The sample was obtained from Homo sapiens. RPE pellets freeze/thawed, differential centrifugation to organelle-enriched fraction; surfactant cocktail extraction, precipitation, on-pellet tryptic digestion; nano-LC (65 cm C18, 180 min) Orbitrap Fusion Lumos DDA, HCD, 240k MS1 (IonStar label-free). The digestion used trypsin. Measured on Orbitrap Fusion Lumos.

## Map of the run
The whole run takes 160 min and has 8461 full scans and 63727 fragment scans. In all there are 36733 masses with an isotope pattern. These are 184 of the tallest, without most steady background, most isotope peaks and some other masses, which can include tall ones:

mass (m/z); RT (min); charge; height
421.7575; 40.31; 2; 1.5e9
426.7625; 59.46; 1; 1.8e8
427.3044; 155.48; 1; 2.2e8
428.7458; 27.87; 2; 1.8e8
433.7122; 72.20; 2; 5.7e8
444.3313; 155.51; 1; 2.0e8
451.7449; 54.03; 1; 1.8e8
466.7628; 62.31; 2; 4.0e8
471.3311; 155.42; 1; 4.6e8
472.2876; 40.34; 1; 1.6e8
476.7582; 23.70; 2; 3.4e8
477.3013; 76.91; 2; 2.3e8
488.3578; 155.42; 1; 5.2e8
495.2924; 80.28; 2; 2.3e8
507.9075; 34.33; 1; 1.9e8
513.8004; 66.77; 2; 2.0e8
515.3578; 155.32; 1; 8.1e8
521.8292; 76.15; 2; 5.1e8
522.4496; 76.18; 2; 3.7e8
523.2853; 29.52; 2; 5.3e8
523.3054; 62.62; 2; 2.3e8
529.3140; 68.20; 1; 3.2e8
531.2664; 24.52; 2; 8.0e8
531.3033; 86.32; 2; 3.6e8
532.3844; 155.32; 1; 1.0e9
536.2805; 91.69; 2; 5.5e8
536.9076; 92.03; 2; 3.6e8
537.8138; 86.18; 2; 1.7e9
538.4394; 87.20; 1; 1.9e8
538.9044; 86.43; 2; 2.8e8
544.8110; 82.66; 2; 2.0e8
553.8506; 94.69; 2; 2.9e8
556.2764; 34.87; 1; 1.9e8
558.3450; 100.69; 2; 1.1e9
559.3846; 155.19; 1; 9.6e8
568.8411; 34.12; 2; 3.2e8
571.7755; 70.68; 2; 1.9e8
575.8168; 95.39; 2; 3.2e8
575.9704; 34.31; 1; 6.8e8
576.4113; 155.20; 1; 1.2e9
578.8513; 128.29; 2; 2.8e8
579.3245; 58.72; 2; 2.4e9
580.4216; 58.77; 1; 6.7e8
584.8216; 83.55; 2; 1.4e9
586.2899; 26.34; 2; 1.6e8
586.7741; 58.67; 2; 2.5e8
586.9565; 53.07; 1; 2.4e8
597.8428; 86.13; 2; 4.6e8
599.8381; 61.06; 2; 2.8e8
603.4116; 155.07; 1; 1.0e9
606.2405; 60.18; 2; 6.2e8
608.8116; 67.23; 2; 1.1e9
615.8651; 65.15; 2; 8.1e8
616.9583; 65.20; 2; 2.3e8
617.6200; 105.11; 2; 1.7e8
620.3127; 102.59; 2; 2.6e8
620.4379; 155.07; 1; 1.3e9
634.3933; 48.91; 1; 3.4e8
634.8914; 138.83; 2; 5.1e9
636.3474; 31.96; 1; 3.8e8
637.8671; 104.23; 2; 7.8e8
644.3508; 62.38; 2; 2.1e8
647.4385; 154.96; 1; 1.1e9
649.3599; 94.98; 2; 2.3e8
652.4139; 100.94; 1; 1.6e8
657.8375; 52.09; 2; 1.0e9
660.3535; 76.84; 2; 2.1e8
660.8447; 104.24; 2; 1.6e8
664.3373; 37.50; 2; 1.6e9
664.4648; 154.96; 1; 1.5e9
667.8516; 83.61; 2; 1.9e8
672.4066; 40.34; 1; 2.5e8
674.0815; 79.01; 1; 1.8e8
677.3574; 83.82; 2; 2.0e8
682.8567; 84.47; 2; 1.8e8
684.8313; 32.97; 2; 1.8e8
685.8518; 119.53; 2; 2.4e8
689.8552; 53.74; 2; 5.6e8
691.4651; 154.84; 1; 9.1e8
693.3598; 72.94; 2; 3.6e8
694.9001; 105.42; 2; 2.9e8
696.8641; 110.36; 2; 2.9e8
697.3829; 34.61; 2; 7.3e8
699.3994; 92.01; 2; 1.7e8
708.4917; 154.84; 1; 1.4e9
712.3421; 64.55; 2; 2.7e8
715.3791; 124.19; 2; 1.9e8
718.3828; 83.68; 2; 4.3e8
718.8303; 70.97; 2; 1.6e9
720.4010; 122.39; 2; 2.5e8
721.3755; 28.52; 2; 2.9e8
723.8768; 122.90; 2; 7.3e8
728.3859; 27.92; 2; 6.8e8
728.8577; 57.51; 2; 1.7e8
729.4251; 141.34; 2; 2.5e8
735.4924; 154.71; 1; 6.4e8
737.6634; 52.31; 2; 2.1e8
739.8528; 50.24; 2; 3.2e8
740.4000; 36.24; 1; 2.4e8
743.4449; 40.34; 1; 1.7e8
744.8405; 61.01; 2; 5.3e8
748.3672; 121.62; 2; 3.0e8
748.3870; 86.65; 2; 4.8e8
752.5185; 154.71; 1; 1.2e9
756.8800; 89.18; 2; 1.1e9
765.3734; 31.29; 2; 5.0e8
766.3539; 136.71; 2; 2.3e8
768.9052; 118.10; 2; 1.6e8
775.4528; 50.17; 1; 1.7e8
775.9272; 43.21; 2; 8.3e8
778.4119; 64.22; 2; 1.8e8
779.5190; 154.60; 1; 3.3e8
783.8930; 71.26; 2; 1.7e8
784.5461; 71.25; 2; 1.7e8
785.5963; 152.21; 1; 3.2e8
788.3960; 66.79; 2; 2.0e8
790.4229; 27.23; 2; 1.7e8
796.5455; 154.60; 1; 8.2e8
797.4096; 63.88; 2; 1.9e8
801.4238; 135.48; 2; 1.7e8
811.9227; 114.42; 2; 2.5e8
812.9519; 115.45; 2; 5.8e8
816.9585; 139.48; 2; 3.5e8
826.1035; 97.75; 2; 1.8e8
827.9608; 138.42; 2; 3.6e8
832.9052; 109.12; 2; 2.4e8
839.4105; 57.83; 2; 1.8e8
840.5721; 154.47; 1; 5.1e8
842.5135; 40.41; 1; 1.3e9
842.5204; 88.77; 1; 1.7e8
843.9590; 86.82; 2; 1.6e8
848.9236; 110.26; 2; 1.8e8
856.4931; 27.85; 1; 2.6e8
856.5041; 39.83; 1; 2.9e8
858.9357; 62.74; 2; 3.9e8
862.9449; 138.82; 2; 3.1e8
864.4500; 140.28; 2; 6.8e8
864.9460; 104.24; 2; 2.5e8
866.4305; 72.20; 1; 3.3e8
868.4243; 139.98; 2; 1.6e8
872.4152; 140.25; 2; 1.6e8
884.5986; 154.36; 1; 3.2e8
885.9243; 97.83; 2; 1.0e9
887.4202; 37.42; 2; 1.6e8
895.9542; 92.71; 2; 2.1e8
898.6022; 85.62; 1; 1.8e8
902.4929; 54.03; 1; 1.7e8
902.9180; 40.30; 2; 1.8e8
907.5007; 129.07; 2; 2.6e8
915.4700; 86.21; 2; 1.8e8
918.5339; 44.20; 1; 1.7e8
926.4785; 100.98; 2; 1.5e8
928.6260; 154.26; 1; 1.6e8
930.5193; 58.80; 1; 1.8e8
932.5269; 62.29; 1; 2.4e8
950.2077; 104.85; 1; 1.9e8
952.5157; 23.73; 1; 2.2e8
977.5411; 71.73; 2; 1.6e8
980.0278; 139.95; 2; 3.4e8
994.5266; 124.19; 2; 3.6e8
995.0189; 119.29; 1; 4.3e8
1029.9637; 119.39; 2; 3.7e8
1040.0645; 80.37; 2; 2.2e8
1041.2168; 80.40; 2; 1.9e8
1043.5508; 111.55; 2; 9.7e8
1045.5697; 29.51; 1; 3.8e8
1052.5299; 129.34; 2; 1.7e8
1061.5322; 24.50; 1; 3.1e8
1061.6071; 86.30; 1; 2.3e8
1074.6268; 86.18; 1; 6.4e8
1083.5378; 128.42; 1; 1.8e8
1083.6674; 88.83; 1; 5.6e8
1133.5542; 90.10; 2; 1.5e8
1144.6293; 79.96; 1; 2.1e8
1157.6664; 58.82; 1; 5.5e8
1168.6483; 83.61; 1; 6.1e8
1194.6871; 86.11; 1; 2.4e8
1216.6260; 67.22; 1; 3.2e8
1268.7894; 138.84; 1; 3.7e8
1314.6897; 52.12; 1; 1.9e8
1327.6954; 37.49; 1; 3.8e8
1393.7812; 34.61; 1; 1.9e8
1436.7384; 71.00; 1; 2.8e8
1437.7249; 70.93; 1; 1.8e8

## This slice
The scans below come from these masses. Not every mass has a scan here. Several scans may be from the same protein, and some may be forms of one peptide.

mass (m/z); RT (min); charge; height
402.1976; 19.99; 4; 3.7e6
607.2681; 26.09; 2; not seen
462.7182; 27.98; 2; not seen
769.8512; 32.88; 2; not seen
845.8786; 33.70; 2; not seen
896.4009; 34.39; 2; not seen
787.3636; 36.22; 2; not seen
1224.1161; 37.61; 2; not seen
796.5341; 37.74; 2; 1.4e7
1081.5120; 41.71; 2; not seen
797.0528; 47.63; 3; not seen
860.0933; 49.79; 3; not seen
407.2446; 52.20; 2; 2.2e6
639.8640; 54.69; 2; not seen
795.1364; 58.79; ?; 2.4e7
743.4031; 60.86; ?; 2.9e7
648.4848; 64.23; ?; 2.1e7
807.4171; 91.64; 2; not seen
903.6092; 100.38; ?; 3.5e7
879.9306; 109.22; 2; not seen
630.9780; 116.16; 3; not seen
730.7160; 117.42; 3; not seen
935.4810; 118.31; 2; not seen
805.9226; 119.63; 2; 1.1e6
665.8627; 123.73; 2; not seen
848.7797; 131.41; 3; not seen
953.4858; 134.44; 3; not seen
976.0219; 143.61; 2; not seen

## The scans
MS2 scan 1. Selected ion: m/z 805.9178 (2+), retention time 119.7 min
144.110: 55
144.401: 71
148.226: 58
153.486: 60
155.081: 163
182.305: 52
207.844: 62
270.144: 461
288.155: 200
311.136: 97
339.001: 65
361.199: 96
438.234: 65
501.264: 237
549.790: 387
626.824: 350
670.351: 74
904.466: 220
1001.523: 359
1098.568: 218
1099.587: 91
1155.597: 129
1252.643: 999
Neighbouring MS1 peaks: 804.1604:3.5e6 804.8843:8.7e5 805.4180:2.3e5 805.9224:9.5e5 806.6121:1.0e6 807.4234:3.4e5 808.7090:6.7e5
Marked peaks: 1252.643 is y11 | 270.144 is b3-H2O | 549.790 is y9^2 | 1001.523 is y8 | 626.824 is y11^2 | 501.264 is y8^2 | 904.466 is y7 | 1098.568 is y9 | 288.155 is b3 | 155.081 is internal PG | 1155.597 is y10 | 361.199 is y2 | 438.234 is b5-H2O
Candidate: SSLAPGPPPFGLEWR, 0.99

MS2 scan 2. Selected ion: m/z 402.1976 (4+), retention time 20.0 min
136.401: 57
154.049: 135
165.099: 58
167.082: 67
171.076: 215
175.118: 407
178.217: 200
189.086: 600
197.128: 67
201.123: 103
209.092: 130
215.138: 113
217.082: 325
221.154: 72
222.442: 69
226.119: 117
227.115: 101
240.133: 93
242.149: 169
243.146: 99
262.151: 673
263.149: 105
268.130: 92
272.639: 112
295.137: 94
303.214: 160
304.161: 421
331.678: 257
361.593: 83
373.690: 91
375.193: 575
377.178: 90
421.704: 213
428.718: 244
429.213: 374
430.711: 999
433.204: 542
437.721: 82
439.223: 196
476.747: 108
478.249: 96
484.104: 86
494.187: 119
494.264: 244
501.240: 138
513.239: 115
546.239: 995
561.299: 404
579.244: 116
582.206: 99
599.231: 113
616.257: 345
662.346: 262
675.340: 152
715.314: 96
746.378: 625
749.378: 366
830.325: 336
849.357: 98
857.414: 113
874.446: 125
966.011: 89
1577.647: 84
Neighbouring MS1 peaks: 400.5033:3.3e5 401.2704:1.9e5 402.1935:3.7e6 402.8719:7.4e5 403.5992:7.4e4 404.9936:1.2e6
Marked peaks: 430.711 is y7-NH3^2 | 189.086 is internal ST | 375.193 is y6^2 | 433.204 is y3 | 304.161 is y2 | 175.118 is y1 | 561.299 is y4 | 749.378 is y6 | 616.257 is b5 | 662.346 is y5 | 331.678 is y5^2 | 171.076 is internal ST-H2O | 439.223 is y7^2 | 242.149 is internal LQ | 226.119 is b2-NH3 | 599.231 is b5-NH3 | 272.639 is y4-NH3^2 | 243.146 is b2 | 373.690 is y12^4
Candidate: NKEEDLQSTKEER, 0.99

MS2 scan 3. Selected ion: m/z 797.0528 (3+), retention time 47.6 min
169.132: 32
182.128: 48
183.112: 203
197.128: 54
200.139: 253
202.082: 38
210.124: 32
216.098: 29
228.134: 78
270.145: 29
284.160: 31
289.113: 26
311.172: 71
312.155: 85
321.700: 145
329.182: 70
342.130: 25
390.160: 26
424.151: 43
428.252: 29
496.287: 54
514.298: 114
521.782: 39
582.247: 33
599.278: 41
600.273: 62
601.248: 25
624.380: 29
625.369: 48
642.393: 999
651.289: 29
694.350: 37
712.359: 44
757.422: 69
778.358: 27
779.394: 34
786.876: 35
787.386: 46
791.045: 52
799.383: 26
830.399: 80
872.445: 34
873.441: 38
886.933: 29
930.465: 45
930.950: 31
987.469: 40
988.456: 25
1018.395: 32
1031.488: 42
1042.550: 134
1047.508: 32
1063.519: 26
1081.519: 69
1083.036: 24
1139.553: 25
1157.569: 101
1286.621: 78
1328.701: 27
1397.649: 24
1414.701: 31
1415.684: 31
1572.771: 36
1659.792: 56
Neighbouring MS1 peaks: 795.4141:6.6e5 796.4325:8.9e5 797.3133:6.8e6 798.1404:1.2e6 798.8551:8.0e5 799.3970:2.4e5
Marked peaks: 642.393 is y5 | 200.139 is a2 | 321.700 is y5^2 | 1042.550 is y9 | 1157.569 is y10 | 312.155 is b3-NH3 | 830.399 is y15^2 | 228.134 is b2 | 1286.621 is y11 | 311.172 is b3-H2O | 329.182 is b3 | 757.422 is y6 | 1081.519 is y20^2 | 600.273 is b6-NH3 | 1659.792 is y15 | 496.287 is internal PRLE | 791.045 is p-H2O^3 | 625.369 is y5-NH3 | 930.465 is y17^2 | 712.359 is b7-H2O | 599.278 is b6-H2O | 987.469 is y18^2 | 521.782 is y9^2 | 202.082 is internal SN | 1572.771 is y14 | 786.876 is y14^2 | 872.445 is y7 | 210.124 is b2-H2O | 1414.701 is y12 | 624.380 is y5-H2O | 886.933 is y16^2 | 778.358 is y14-NH3^2 | 390.160 is internal TSNS | 799.383 is b8-H2O | 289.113 is internal SNS | 1139.553 is y10-H2O | 1397.649 is y12-NH3
Candidate: QVTSNSLSGTQEDGLDDPRLEK, 0.99

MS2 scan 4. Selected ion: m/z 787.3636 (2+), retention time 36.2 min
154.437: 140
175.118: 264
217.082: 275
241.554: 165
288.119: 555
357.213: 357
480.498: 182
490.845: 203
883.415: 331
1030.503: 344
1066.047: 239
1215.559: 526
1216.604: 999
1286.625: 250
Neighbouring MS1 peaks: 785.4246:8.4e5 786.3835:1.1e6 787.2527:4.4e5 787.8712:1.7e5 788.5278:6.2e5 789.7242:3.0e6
Marked peaks: 288.119 is b3 | 1215.559 is y10 | 1030.503 is y8 | 883.415 is y7 | 217.082 is b2 | 175.118 is y1 | 1286.625 is y11
Candidate: TDAAGQFEEHELAR, 0.90

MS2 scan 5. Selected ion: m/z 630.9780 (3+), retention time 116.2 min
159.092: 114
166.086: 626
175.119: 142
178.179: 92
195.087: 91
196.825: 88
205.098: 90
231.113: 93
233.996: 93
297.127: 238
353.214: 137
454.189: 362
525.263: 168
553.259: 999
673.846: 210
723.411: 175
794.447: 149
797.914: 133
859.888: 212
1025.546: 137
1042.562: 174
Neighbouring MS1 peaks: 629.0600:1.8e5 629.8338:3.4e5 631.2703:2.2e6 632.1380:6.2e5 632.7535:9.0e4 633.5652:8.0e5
Marked peaks: 553.259 is b6 | 166.086 is y1 | 454.189 is b5 | 297.127 is y2 | 673.846 is b14^2 | 525.263 is a6 | 1025.546 is y9 | 797.914 is b16^2 | 195.087 is internal GH
Candidate: GAGHMVPTDKPLAAFTMF, 0.90

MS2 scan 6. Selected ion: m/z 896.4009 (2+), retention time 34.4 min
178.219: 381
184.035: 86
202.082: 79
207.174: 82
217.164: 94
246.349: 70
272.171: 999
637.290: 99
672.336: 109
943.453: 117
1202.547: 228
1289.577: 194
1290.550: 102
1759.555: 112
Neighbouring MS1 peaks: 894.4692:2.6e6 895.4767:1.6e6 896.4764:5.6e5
Marked peaks: 272.171 is y2 | 1202.547 is y11 | 1289.577 is y12 | 672.336 is y6 | 202.082 is internal SN
Candidate: TSNSLSGTQEDGLDDPR, 0.90

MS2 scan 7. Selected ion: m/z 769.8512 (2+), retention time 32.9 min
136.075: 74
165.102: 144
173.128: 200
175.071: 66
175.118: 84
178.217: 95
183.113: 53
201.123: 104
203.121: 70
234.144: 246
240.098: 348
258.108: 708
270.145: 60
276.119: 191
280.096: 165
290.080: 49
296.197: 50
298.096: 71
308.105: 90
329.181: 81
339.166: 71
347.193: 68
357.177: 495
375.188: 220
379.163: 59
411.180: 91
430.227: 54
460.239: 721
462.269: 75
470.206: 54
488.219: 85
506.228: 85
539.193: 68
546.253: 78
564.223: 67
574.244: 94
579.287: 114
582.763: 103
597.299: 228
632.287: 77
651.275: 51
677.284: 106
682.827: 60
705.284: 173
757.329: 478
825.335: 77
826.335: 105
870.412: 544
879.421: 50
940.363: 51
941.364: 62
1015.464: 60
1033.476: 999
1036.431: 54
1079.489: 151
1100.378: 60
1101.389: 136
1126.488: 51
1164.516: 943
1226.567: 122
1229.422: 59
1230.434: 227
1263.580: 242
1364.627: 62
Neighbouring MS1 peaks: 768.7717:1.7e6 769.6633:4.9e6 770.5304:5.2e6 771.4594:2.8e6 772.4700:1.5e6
Marked peaks: 1033.476 is y8 | 1164.516 is y9 | 460.239 is y4 | 258.108 is b3-H2O | 870.412 is y7 | 357.177 is b4-H2O | 757.329 is y6 | 234.144 is y2 | 1263.580 is y10 | 597.299 is y5 | 375.188 is b4 | 173.128 is internal TV-CO | 276.119 is b3 | 579.287 is y5-H2O | 201.123 is internal TV | 582.763 is y9^2 | 574.244 is y9-NH3^2 | 411.180 is internal IC(+57.02)H | 506.228 is b5 | 488.219 is b5-H2O | 632.287 is y10^2 | 136.075 is imm. Y | 298.096 is internal C(+57.02)H | 347.193 is a4 | 175.071 is b2 | 1364.627 is y11 | 682.827 is y11^2 | 1015.464 is y8-H2O | 379.163 is y6^2 | 183.113 is internal TV-H2O | 651.275 is b6-H2O
Candidate: SSTVMYIC(+57.02)HPESK, 0.99

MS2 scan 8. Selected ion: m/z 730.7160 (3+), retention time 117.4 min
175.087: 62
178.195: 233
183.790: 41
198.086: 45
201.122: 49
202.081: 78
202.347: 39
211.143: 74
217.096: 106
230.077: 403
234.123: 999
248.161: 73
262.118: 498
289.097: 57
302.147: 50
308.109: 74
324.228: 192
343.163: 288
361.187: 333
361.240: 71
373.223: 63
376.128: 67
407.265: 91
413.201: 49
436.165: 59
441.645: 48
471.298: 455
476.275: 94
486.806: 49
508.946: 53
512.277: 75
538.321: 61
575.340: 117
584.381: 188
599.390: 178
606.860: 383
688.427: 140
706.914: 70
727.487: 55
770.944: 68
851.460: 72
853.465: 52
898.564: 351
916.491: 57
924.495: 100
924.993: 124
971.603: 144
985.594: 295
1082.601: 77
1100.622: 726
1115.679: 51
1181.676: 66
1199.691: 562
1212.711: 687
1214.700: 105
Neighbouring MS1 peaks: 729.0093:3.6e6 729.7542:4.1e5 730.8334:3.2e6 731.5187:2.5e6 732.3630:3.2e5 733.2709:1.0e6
Marked peaks: 1212.711 is y11 | 230.077 is b2 | 606.860 is y11^2 | 343.163 is b3 | 599.390 is y5 | 971.603 is y8 | 924.993 is y16^2+i | 924.495 is y16^2 | 202.081 is a2 | 706.914 is y13^2 | 770.944 is y14^2 | 376.128 is internal C(+57.02)QS | 373.223 is internal PFK | 436.165 is internal FC(+57.02)Q | 727.487 is y6 | 1115.679 is y10
Candidate: NDIFC(+57.02)QSLPGSPFKPLTLR, 0.99

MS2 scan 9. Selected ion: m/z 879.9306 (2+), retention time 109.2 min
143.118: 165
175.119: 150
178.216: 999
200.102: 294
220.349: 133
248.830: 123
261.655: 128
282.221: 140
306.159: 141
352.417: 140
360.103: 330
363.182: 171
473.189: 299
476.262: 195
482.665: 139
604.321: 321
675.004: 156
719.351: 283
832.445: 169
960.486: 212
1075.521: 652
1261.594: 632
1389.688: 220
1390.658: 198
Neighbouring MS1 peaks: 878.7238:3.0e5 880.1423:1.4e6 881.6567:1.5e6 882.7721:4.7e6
Marked peaks: 1075.521 is y9 | 1261.594 is y10 | 604.321 is y5 | 200.102 is internal AQ | 719.351 is y6 | 960.486 is y8 | 476.262 is y4 | 363.182 is y3 | 832.445 is y7 | 143.118 is a2 | 175.119 is y1 | 306.159 is y2
Candidate: GLAQQWDQLDQLGMR, 0.99

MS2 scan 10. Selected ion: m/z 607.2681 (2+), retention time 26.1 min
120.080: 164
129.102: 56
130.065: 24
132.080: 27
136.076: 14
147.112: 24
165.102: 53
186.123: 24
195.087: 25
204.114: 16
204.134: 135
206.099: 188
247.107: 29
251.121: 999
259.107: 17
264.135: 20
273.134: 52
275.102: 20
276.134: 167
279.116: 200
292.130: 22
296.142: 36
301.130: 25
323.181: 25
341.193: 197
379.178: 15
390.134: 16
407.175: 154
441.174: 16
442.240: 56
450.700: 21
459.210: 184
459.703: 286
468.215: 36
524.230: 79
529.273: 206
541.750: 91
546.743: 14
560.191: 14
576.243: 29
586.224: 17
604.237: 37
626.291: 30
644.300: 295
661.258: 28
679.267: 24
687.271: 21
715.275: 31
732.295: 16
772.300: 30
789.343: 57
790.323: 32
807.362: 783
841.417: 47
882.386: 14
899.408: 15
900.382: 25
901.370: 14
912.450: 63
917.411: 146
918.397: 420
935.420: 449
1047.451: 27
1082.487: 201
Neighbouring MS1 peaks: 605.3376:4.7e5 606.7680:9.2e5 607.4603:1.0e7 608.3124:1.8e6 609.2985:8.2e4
Marked peaks: 251.121 is a2 | 807.362 is y7 | 935.420 is y8 | 918.397 is y8-NH3 | 644.300 is y6 | 459.703 is y8-NH3^2 | 529.273 is y5 | 1082.487 is y9 | 279.116 is b2 | 341.193 is y3 | 459.210 is y8-H2O^2 | 276.134 is internal FQ | 120.080 is imm. F | 407.175 is b3 | 917.411 is y8-H2O | 204.134 is y2 | 541.750 is y9^2 | 442.240 is y4 | 129.102 is y1-H2O | 468.215 is y8^2 | 626.291 is y6-H2O | 772.300 is b6 | 323.181 is y3-H2O | 195.087 is internal HG | 186.123 is y2-H2O | 147.112 is y1 | 292.130 is internal QY | 264.135 is internal QY-CO | 441.174 is internal DSTH | 379.178 is a3 | 136.076 is imm. Y
Candidate: MFQYDSTHGK, 0.99

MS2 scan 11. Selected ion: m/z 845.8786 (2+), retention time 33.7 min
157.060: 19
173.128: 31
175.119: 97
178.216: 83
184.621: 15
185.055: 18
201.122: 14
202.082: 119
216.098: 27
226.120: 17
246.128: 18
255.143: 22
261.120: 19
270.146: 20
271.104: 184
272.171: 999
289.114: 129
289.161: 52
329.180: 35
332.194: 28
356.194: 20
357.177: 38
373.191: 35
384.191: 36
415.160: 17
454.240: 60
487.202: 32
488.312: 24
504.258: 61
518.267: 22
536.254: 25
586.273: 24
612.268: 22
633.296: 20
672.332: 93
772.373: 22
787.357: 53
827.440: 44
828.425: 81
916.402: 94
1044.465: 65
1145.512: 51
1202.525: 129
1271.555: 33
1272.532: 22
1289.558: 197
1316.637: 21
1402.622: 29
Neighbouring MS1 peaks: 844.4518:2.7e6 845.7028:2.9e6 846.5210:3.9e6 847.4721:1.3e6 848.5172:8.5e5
Against scan 6, the neutral mass is about 101.04 Da lighter. The peaks in common include scan 6's y2, y6, y11 and y12.
Marked peaks: 272.171 is y2 | 1289.558 is y12 | 271.104 is b3-H2O | 1202.525 is y11 | 289.114 is b3 | 202.082 is b2 | 175.119 is y1 | 916.402 is y8 | 672.332 is y6 | 1044.465 is y9 | 787.357 is y7 | 1145.512 is y10 | 384.191 is b4-H2O | 1271.555 is y12-H2O | 173.128 is internal SL-CO | 1272.532 is y12-NH3 | 255.143 is y2-NH3 | 261.120 is a3 | 185.055 is b2-NH3 | 201.122 is internal SL
Candidate: SNSLSGTQEDGLDDPR, 0.99

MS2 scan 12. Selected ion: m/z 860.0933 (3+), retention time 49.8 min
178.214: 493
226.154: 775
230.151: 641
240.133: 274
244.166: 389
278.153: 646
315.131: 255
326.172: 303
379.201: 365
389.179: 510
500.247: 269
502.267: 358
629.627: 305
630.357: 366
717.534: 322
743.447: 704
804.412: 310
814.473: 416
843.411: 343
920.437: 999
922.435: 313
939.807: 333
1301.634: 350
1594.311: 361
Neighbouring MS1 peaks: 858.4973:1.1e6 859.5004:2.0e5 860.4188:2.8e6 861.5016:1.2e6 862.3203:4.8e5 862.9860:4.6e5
Marked peaks: 920.437 is y8 | 226.154 is b2 | 743.447 is b6 | 278.153 is y2 | 230.151 is internal TK | 389.179 is internal PYQ | 814.473 is b7 | 630.357 is b5 | 379.201 is y3 | 502.267 is internal PYQL | 326.172 is internal PID | 500.247 is b4-NH3 | 315.131 is internal AQD
Candidate: KPYQLIAQDNETEKPIDSETKM, 0.90

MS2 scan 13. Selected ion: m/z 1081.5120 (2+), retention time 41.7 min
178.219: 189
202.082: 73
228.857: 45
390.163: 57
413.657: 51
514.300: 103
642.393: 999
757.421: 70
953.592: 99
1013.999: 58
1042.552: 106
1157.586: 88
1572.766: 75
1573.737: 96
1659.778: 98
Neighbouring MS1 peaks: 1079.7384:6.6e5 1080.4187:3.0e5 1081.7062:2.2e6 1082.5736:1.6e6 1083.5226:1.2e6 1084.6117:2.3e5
Relative to scan 3, the neutral mass is about 227.13 Da lighter. Recurring here: that scan's y5, y6, y9, y10, y14 and y15.
Marked peaks: 642.393 is y5 | 1042.552 is y9 | 1659.778 is y15 | 1157.586 is y10 | 1572.766 is y14 | 202.082 is internal SN | 757.421 is y6 | 390.163 is b4
Candidate: TSNSLSGTQEDGLDDPRLEK, 0.90

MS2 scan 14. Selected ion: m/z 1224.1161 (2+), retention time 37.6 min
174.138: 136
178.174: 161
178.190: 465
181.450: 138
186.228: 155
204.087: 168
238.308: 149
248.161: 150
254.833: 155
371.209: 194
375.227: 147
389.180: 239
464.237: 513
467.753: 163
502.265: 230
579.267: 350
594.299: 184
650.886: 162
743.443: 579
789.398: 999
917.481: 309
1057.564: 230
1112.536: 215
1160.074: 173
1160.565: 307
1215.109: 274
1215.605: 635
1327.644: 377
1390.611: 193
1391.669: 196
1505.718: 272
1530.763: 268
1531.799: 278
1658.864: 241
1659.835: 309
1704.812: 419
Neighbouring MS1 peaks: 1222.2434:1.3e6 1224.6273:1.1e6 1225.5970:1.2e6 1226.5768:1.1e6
Compared with scan 12, this peptide measures about 131.04 Da lighter. Shared peaks include scan 12's b6. Shifted by that mass: that scan's y3 to 248.161 (y2 here), y8 to 789.398 (y7 here).
Marked peaks: 789.398 is y7 | 1215.605 is p-NH3^2 | 743.443 is b6 | 464.237 is y4 | 1704.812 is y15 | 579.267 is y5 | 917.481 is y8 | 1215.109 is p-H2O^2 | 1505.718 is y13 | 1530.763 is b13 | 1658.864 is b14 | 1057.564 is b9 | 502.265 is internal PYQL | 371.209 is b3-H2O | 1160.074 is y20^2 | 248.161 is y2
Candidate: KPYQLIAQDNETEKPIDSETK, 0.90

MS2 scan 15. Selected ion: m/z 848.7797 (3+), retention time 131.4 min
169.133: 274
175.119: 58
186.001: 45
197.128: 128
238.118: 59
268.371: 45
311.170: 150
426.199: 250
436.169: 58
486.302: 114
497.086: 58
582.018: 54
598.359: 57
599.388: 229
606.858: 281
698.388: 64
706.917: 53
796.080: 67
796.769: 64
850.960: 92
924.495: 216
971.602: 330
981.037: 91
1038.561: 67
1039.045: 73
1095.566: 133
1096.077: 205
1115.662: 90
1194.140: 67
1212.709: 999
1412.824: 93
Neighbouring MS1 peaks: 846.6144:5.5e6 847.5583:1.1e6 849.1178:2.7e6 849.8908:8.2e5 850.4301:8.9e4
Relative to scan 8, the neutral mass is about 354.19 Da heavier. Shared peaks include scan 8's y5, y8, y10, y11, y11^2, y13^2 and y16^2.
Marked peaks: 1212.709 is y11 | 971.602 is y8 | 606.858 is y11^2 | 169.133 is internal PV-CO | 426.199 is internal PVND | 599.388 is y5 | 924.495 is y16^2 | 1096.077 is y19^2+i | 311.170 is internal PVN | 1095.566 is y19^2 | 197.128 is internal PV | 486.302 is y8^2 | 1412.824 is y13 | 850.960 is y15^2 | 981.037 is y17^2 | 1115.662 is y10 | 238.118 is b3-H2O | 175.119 is y1 | 706.917 is y13^2
Candidate: ASPVNDIFC(+57.02)QSLPGSPFKPLTLR, 0.99

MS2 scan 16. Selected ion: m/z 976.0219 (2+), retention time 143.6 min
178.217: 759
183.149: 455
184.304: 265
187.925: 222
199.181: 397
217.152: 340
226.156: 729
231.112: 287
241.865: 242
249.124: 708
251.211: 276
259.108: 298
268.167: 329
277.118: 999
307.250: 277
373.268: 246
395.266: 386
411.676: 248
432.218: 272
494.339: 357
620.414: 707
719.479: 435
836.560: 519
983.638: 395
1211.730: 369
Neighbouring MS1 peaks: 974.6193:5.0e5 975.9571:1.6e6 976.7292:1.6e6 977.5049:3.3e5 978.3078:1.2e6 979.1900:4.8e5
Marked peaks: 277.118 is b2 | 249.124 is a2 | 620.414 is internal PKPLIA | 836.560 is y8 | 983.638 is y9 | 395.266 is internal PLIA | 1211.730 is y11 | 217.152 is y2 | 259.108 is b2-H2O
Candidate: EFVGC(+57.02)FIDFPKPLIAVV, 0.90

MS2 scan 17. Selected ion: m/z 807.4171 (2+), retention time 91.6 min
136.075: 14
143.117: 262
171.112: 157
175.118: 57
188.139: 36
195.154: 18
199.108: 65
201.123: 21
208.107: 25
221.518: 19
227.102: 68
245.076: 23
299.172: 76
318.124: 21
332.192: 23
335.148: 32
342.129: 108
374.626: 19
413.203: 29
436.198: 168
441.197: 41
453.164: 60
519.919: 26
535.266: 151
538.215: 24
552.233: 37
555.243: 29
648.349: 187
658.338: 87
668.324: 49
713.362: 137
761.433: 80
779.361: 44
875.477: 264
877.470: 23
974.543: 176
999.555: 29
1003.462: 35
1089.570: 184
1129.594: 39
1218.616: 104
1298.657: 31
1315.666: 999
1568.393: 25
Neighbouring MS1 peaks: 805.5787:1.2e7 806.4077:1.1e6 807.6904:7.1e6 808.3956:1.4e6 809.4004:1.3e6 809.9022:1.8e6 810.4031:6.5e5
Marked peaks: 1315.666 is y11 | 875.477 is y7 | 143.117 is a2 | 648.349 is y5 | 1089.570 is y9 | 974.543 is y8 | 436.198 is y3 | 171.112 is b2 | 535.266 is y4 | 713.362 is y12-H2O^2 | 342.129 is internal PED | 1218.616 is y10 | 658.338 is y11^2 | 761.433 is y6 | 299.172 is b3 | 227.102 is internal PE | 199.108 is internal PE-CO | 175.118 is y1 | 668.324 is internal PEDVNL | 441.197 is internal PEDV | 335.148 is y2 | 555.243 is internal PEDVN | 245.076 is internal ED | 201.123 is internal VT | 318.124 is y2-NH3
Candidate: GLQPEDVNLLVTC(+57.02)R, 0.99

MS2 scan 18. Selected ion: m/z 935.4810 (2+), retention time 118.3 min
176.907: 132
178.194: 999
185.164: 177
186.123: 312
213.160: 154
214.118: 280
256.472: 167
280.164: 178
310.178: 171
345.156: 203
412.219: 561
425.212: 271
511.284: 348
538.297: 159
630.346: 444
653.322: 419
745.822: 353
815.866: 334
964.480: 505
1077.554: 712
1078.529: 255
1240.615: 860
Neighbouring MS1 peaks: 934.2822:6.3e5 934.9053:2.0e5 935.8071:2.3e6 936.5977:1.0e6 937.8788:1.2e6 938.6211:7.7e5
Marked peaks: 1240.615 is b11 | 1077.554 is b10 | 412.219 is internal PSLN | 964.480 is b9 | 630.346 is y6 | 653.322 is b6 | 511.284 is internal PSLNV | 186.123 is internal NV-CO | 214.118 is internal NV | 425.212 is b4 | 185.164 is internal VL-CO | 538.297 is b5 | 213.160 is internal VL
Candidate: SLSHIDPDVLYPSLNVT, 0.90

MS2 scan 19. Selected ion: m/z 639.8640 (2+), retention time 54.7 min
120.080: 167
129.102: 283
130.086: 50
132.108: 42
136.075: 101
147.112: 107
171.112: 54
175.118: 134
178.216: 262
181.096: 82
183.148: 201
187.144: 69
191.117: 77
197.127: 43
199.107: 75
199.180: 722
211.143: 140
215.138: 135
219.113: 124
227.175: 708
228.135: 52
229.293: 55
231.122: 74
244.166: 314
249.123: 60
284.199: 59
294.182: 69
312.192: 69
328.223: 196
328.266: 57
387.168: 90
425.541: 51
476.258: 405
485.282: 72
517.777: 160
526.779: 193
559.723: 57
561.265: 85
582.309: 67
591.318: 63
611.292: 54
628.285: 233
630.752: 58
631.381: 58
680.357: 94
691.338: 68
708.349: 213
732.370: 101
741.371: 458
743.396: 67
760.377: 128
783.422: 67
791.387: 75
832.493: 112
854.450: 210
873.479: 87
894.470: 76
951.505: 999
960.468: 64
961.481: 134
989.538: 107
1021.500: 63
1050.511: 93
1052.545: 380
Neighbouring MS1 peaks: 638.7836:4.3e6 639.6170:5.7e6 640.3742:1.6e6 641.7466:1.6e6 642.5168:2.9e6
Marked peaks: 951.505 is y8 | 199.180 is a2 | 227.175 is b2 | 741.371 is y6 | 476.258 is y8^2 | 1052.545 is y9 | 244.166 is y2 | 129.102 is y1-H2O | 628.285 is y5 | 708.349 is internal PLLC(+57.02)SH | 854.450 is y7 | 183.148 is internal PL-CO | 328.223 is b3 | 526.779 is y9^2 | 517.777 is y9-H2O^2 | 211.143 is internal PL | 215.138 is internal LT | 147.112 is y1 | 181.096 is internal TP-H2O | 199.107 is internal TP | 312.192 is internal LTP | 187.144 is internal LT-CO | 294.182 is internal LTP-H2O | 171.112 is internal TP-CO | 130.086 is y1-NH3 | 197.127 is internal LT-H2O
Candidate: ILTPLLC(+57.02)SHPK, 0.99

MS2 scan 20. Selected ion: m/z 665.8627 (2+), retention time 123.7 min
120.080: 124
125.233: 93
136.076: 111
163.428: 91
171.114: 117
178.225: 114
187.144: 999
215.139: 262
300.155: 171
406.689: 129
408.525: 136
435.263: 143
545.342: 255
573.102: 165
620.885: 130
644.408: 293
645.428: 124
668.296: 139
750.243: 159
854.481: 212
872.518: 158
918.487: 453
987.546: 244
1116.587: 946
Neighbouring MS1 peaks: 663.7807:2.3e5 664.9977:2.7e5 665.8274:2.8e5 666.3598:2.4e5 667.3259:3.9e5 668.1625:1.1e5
Marked peaks: 187.144 is a2 | 1116.587 is y10 | 644.408 is y6 | 215.139 is b2 | 545.342 is y5 | 987.546 is y9 | 872.518 is y8
Candidate: TIEDDLVSALVR, 0.90

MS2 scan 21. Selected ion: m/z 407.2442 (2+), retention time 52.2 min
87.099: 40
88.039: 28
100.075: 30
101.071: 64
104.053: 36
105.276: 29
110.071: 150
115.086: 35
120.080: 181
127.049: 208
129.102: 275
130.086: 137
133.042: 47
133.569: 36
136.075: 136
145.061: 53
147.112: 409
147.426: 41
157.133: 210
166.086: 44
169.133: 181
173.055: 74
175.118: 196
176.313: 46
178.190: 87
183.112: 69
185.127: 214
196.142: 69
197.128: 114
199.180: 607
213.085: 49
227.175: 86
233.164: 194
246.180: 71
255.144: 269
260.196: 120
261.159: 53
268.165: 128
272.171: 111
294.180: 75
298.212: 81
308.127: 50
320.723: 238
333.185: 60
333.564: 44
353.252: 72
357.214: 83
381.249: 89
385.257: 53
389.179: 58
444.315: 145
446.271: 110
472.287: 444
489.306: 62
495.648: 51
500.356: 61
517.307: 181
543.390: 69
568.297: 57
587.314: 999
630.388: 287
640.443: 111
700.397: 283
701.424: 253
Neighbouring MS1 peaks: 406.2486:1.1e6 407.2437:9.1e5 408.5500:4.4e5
Marked peaks: 587.314 is y5 | 199.180 is a2 | 472.287 is y4 | 700.397 is y6 | 255.144 is y2-NH3 | 175.118 is y1 | 272.171 is y2 | 227.175 is b2 | 385.257 is y3 | 88.039 is imm. D
Candidate: LLDSLPR, 0.99

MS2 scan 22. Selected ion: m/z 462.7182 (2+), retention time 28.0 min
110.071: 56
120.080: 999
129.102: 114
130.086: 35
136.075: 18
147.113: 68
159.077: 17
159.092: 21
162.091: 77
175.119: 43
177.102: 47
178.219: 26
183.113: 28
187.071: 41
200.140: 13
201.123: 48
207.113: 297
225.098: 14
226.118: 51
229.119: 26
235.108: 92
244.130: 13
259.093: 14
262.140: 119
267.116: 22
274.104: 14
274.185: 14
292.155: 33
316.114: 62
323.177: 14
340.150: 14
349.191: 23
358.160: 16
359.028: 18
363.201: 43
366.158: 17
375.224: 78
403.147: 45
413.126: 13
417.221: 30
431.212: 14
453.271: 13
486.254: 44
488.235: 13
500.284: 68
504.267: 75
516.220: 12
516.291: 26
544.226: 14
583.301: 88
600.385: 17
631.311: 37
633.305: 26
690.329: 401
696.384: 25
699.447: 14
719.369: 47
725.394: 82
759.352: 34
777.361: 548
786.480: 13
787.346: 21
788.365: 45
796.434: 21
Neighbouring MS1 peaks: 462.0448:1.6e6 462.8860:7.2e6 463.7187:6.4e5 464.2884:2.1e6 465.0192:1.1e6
Marked peaks: 120.080 is imm. F | 777.361 is y7 | 690.329 is y6 | 207.113 is a2 | 262.140 is y2 | 129.102 is y1-H2O | 235.108 is b2 | 375.224 is y3 | 504.267 is y4 | 147.113 is y1 | 316.114 is internal GEE | 201.123 is internal LD-CO | 403.147 is internal SGEE | 486.254 is y4-H2O | 187.071 is internal GE | 130.086 is y1-NH3 | 759.352 is y7-H2O | 229.119 is internal LD | 633.305 is y5 | 159.077 is internal GE-CO | 358.160 is internal ELD | 274.104 is internal SGE | 340.150 is internal ELD-H2O | 259.093 is internal EE | 244.130 is y2-H2O
Candidate: FSGEELDK, 0.99

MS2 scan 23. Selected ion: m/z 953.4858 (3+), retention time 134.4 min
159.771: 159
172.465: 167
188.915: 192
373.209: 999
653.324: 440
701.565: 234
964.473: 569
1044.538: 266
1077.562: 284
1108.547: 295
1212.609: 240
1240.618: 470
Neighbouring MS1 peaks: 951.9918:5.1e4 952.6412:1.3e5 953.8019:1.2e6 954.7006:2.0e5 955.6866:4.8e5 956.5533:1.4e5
Relative to scan 18, this peptide measures about 988.49 Da heavier. Recurring here: that scan's b6, b9, b10 and b11.
Marked peaks: 373.209 is y3 | 964.473 is b9 | 1240.618 is b11 | 653.324 is b6 | 1108.547 is y10 | 1077.562 is b10
Candidate: SLSHIDPDVLYPSLNVTSFDSVVPEK, 0.60

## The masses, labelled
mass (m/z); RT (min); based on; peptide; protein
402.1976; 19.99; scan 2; NKEEDLQSTKEER; ERLEC1
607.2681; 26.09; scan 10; MFQYDSTHGK; GAPDH
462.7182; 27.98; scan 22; FSGEELDK; LRPAP1
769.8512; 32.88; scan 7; SSTVMYIC(+57.02)HPESK; ERLEC1
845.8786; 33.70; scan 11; SNSLSGTQEDGLDDPR; LRPAP1
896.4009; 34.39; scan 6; TSNSLSGTQEDGLDDPR; LRPAP1
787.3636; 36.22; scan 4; TDAAGQFEEHELAR; VPS13D
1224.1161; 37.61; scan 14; KPYQLIAQDNETEKPIDSETK; SLC1A3
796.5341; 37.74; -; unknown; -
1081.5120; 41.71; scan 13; TSNSLSGTQEDGLDDPRLEK; LRPAP1
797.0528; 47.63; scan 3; QVTSNSLSGTQEDGLDDPRLEK; LRPAP1
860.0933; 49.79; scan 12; KPYQLIAQDNETEKPIDSETKM; SLC1A3
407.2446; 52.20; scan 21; LLDSLPR; LONP2
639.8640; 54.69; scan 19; ILTPLLC(+57.02)SHPK; ERLEC1
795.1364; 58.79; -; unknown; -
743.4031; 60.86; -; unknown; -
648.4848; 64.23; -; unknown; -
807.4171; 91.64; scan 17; GLQPEDVNLLVTC(+57.02)R; SLC5A3
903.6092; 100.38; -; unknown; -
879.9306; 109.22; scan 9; GLAQQWDQLDQLGMR; SPTAN1
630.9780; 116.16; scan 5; GAGHMVPTDKPLAAFTMF; CTSA
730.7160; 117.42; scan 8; NDIFC(+57.02)QSLPGSPFKPLTLR; ERLEC1
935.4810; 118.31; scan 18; SLSHIDPDVLYPSLNVT; ALG2
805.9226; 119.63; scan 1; SSLAPGPPPFGLEWR; TAPBP
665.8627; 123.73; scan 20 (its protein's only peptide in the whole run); TIEDDLVSALVR; PUS1 (rests on one peptide)
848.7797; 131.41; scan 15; ASPVNDIFC(+57.02)QSLPGSPFKPLTLR; ERLEC1
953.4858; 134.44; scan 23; SLSHIDPDVLYPSLNVTSFDSVVPEK (uncertain); ALG2, if the peptide is right
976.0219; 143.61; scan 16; EFVGC(+57.02)FIDFPKPLIAVV; ECI2

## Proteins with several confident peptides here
- Scans 2, 7, 8, 15 and 19: 5 peptides of Endoplasmic reticulum lectin 1 (ERLEC1, Q96DZ1). These scans cover residues 208-220, 238-248, 253-275 and 291-303 of its 483 residues.
- Scans 3, 6, 11, 13 and 22: 5 peptides of Alpha-2-macroglobulin receptor-associated protein (LRPAP1, P30533). These scans cover residues 132-153 and 164-171 of its 357 residues.
- Scans 12 and 14: 2 peptides of Excitatory amino acid transporter 1 (SLC1A3, P43003). These scans cover residues 521-542 of its 542 residues.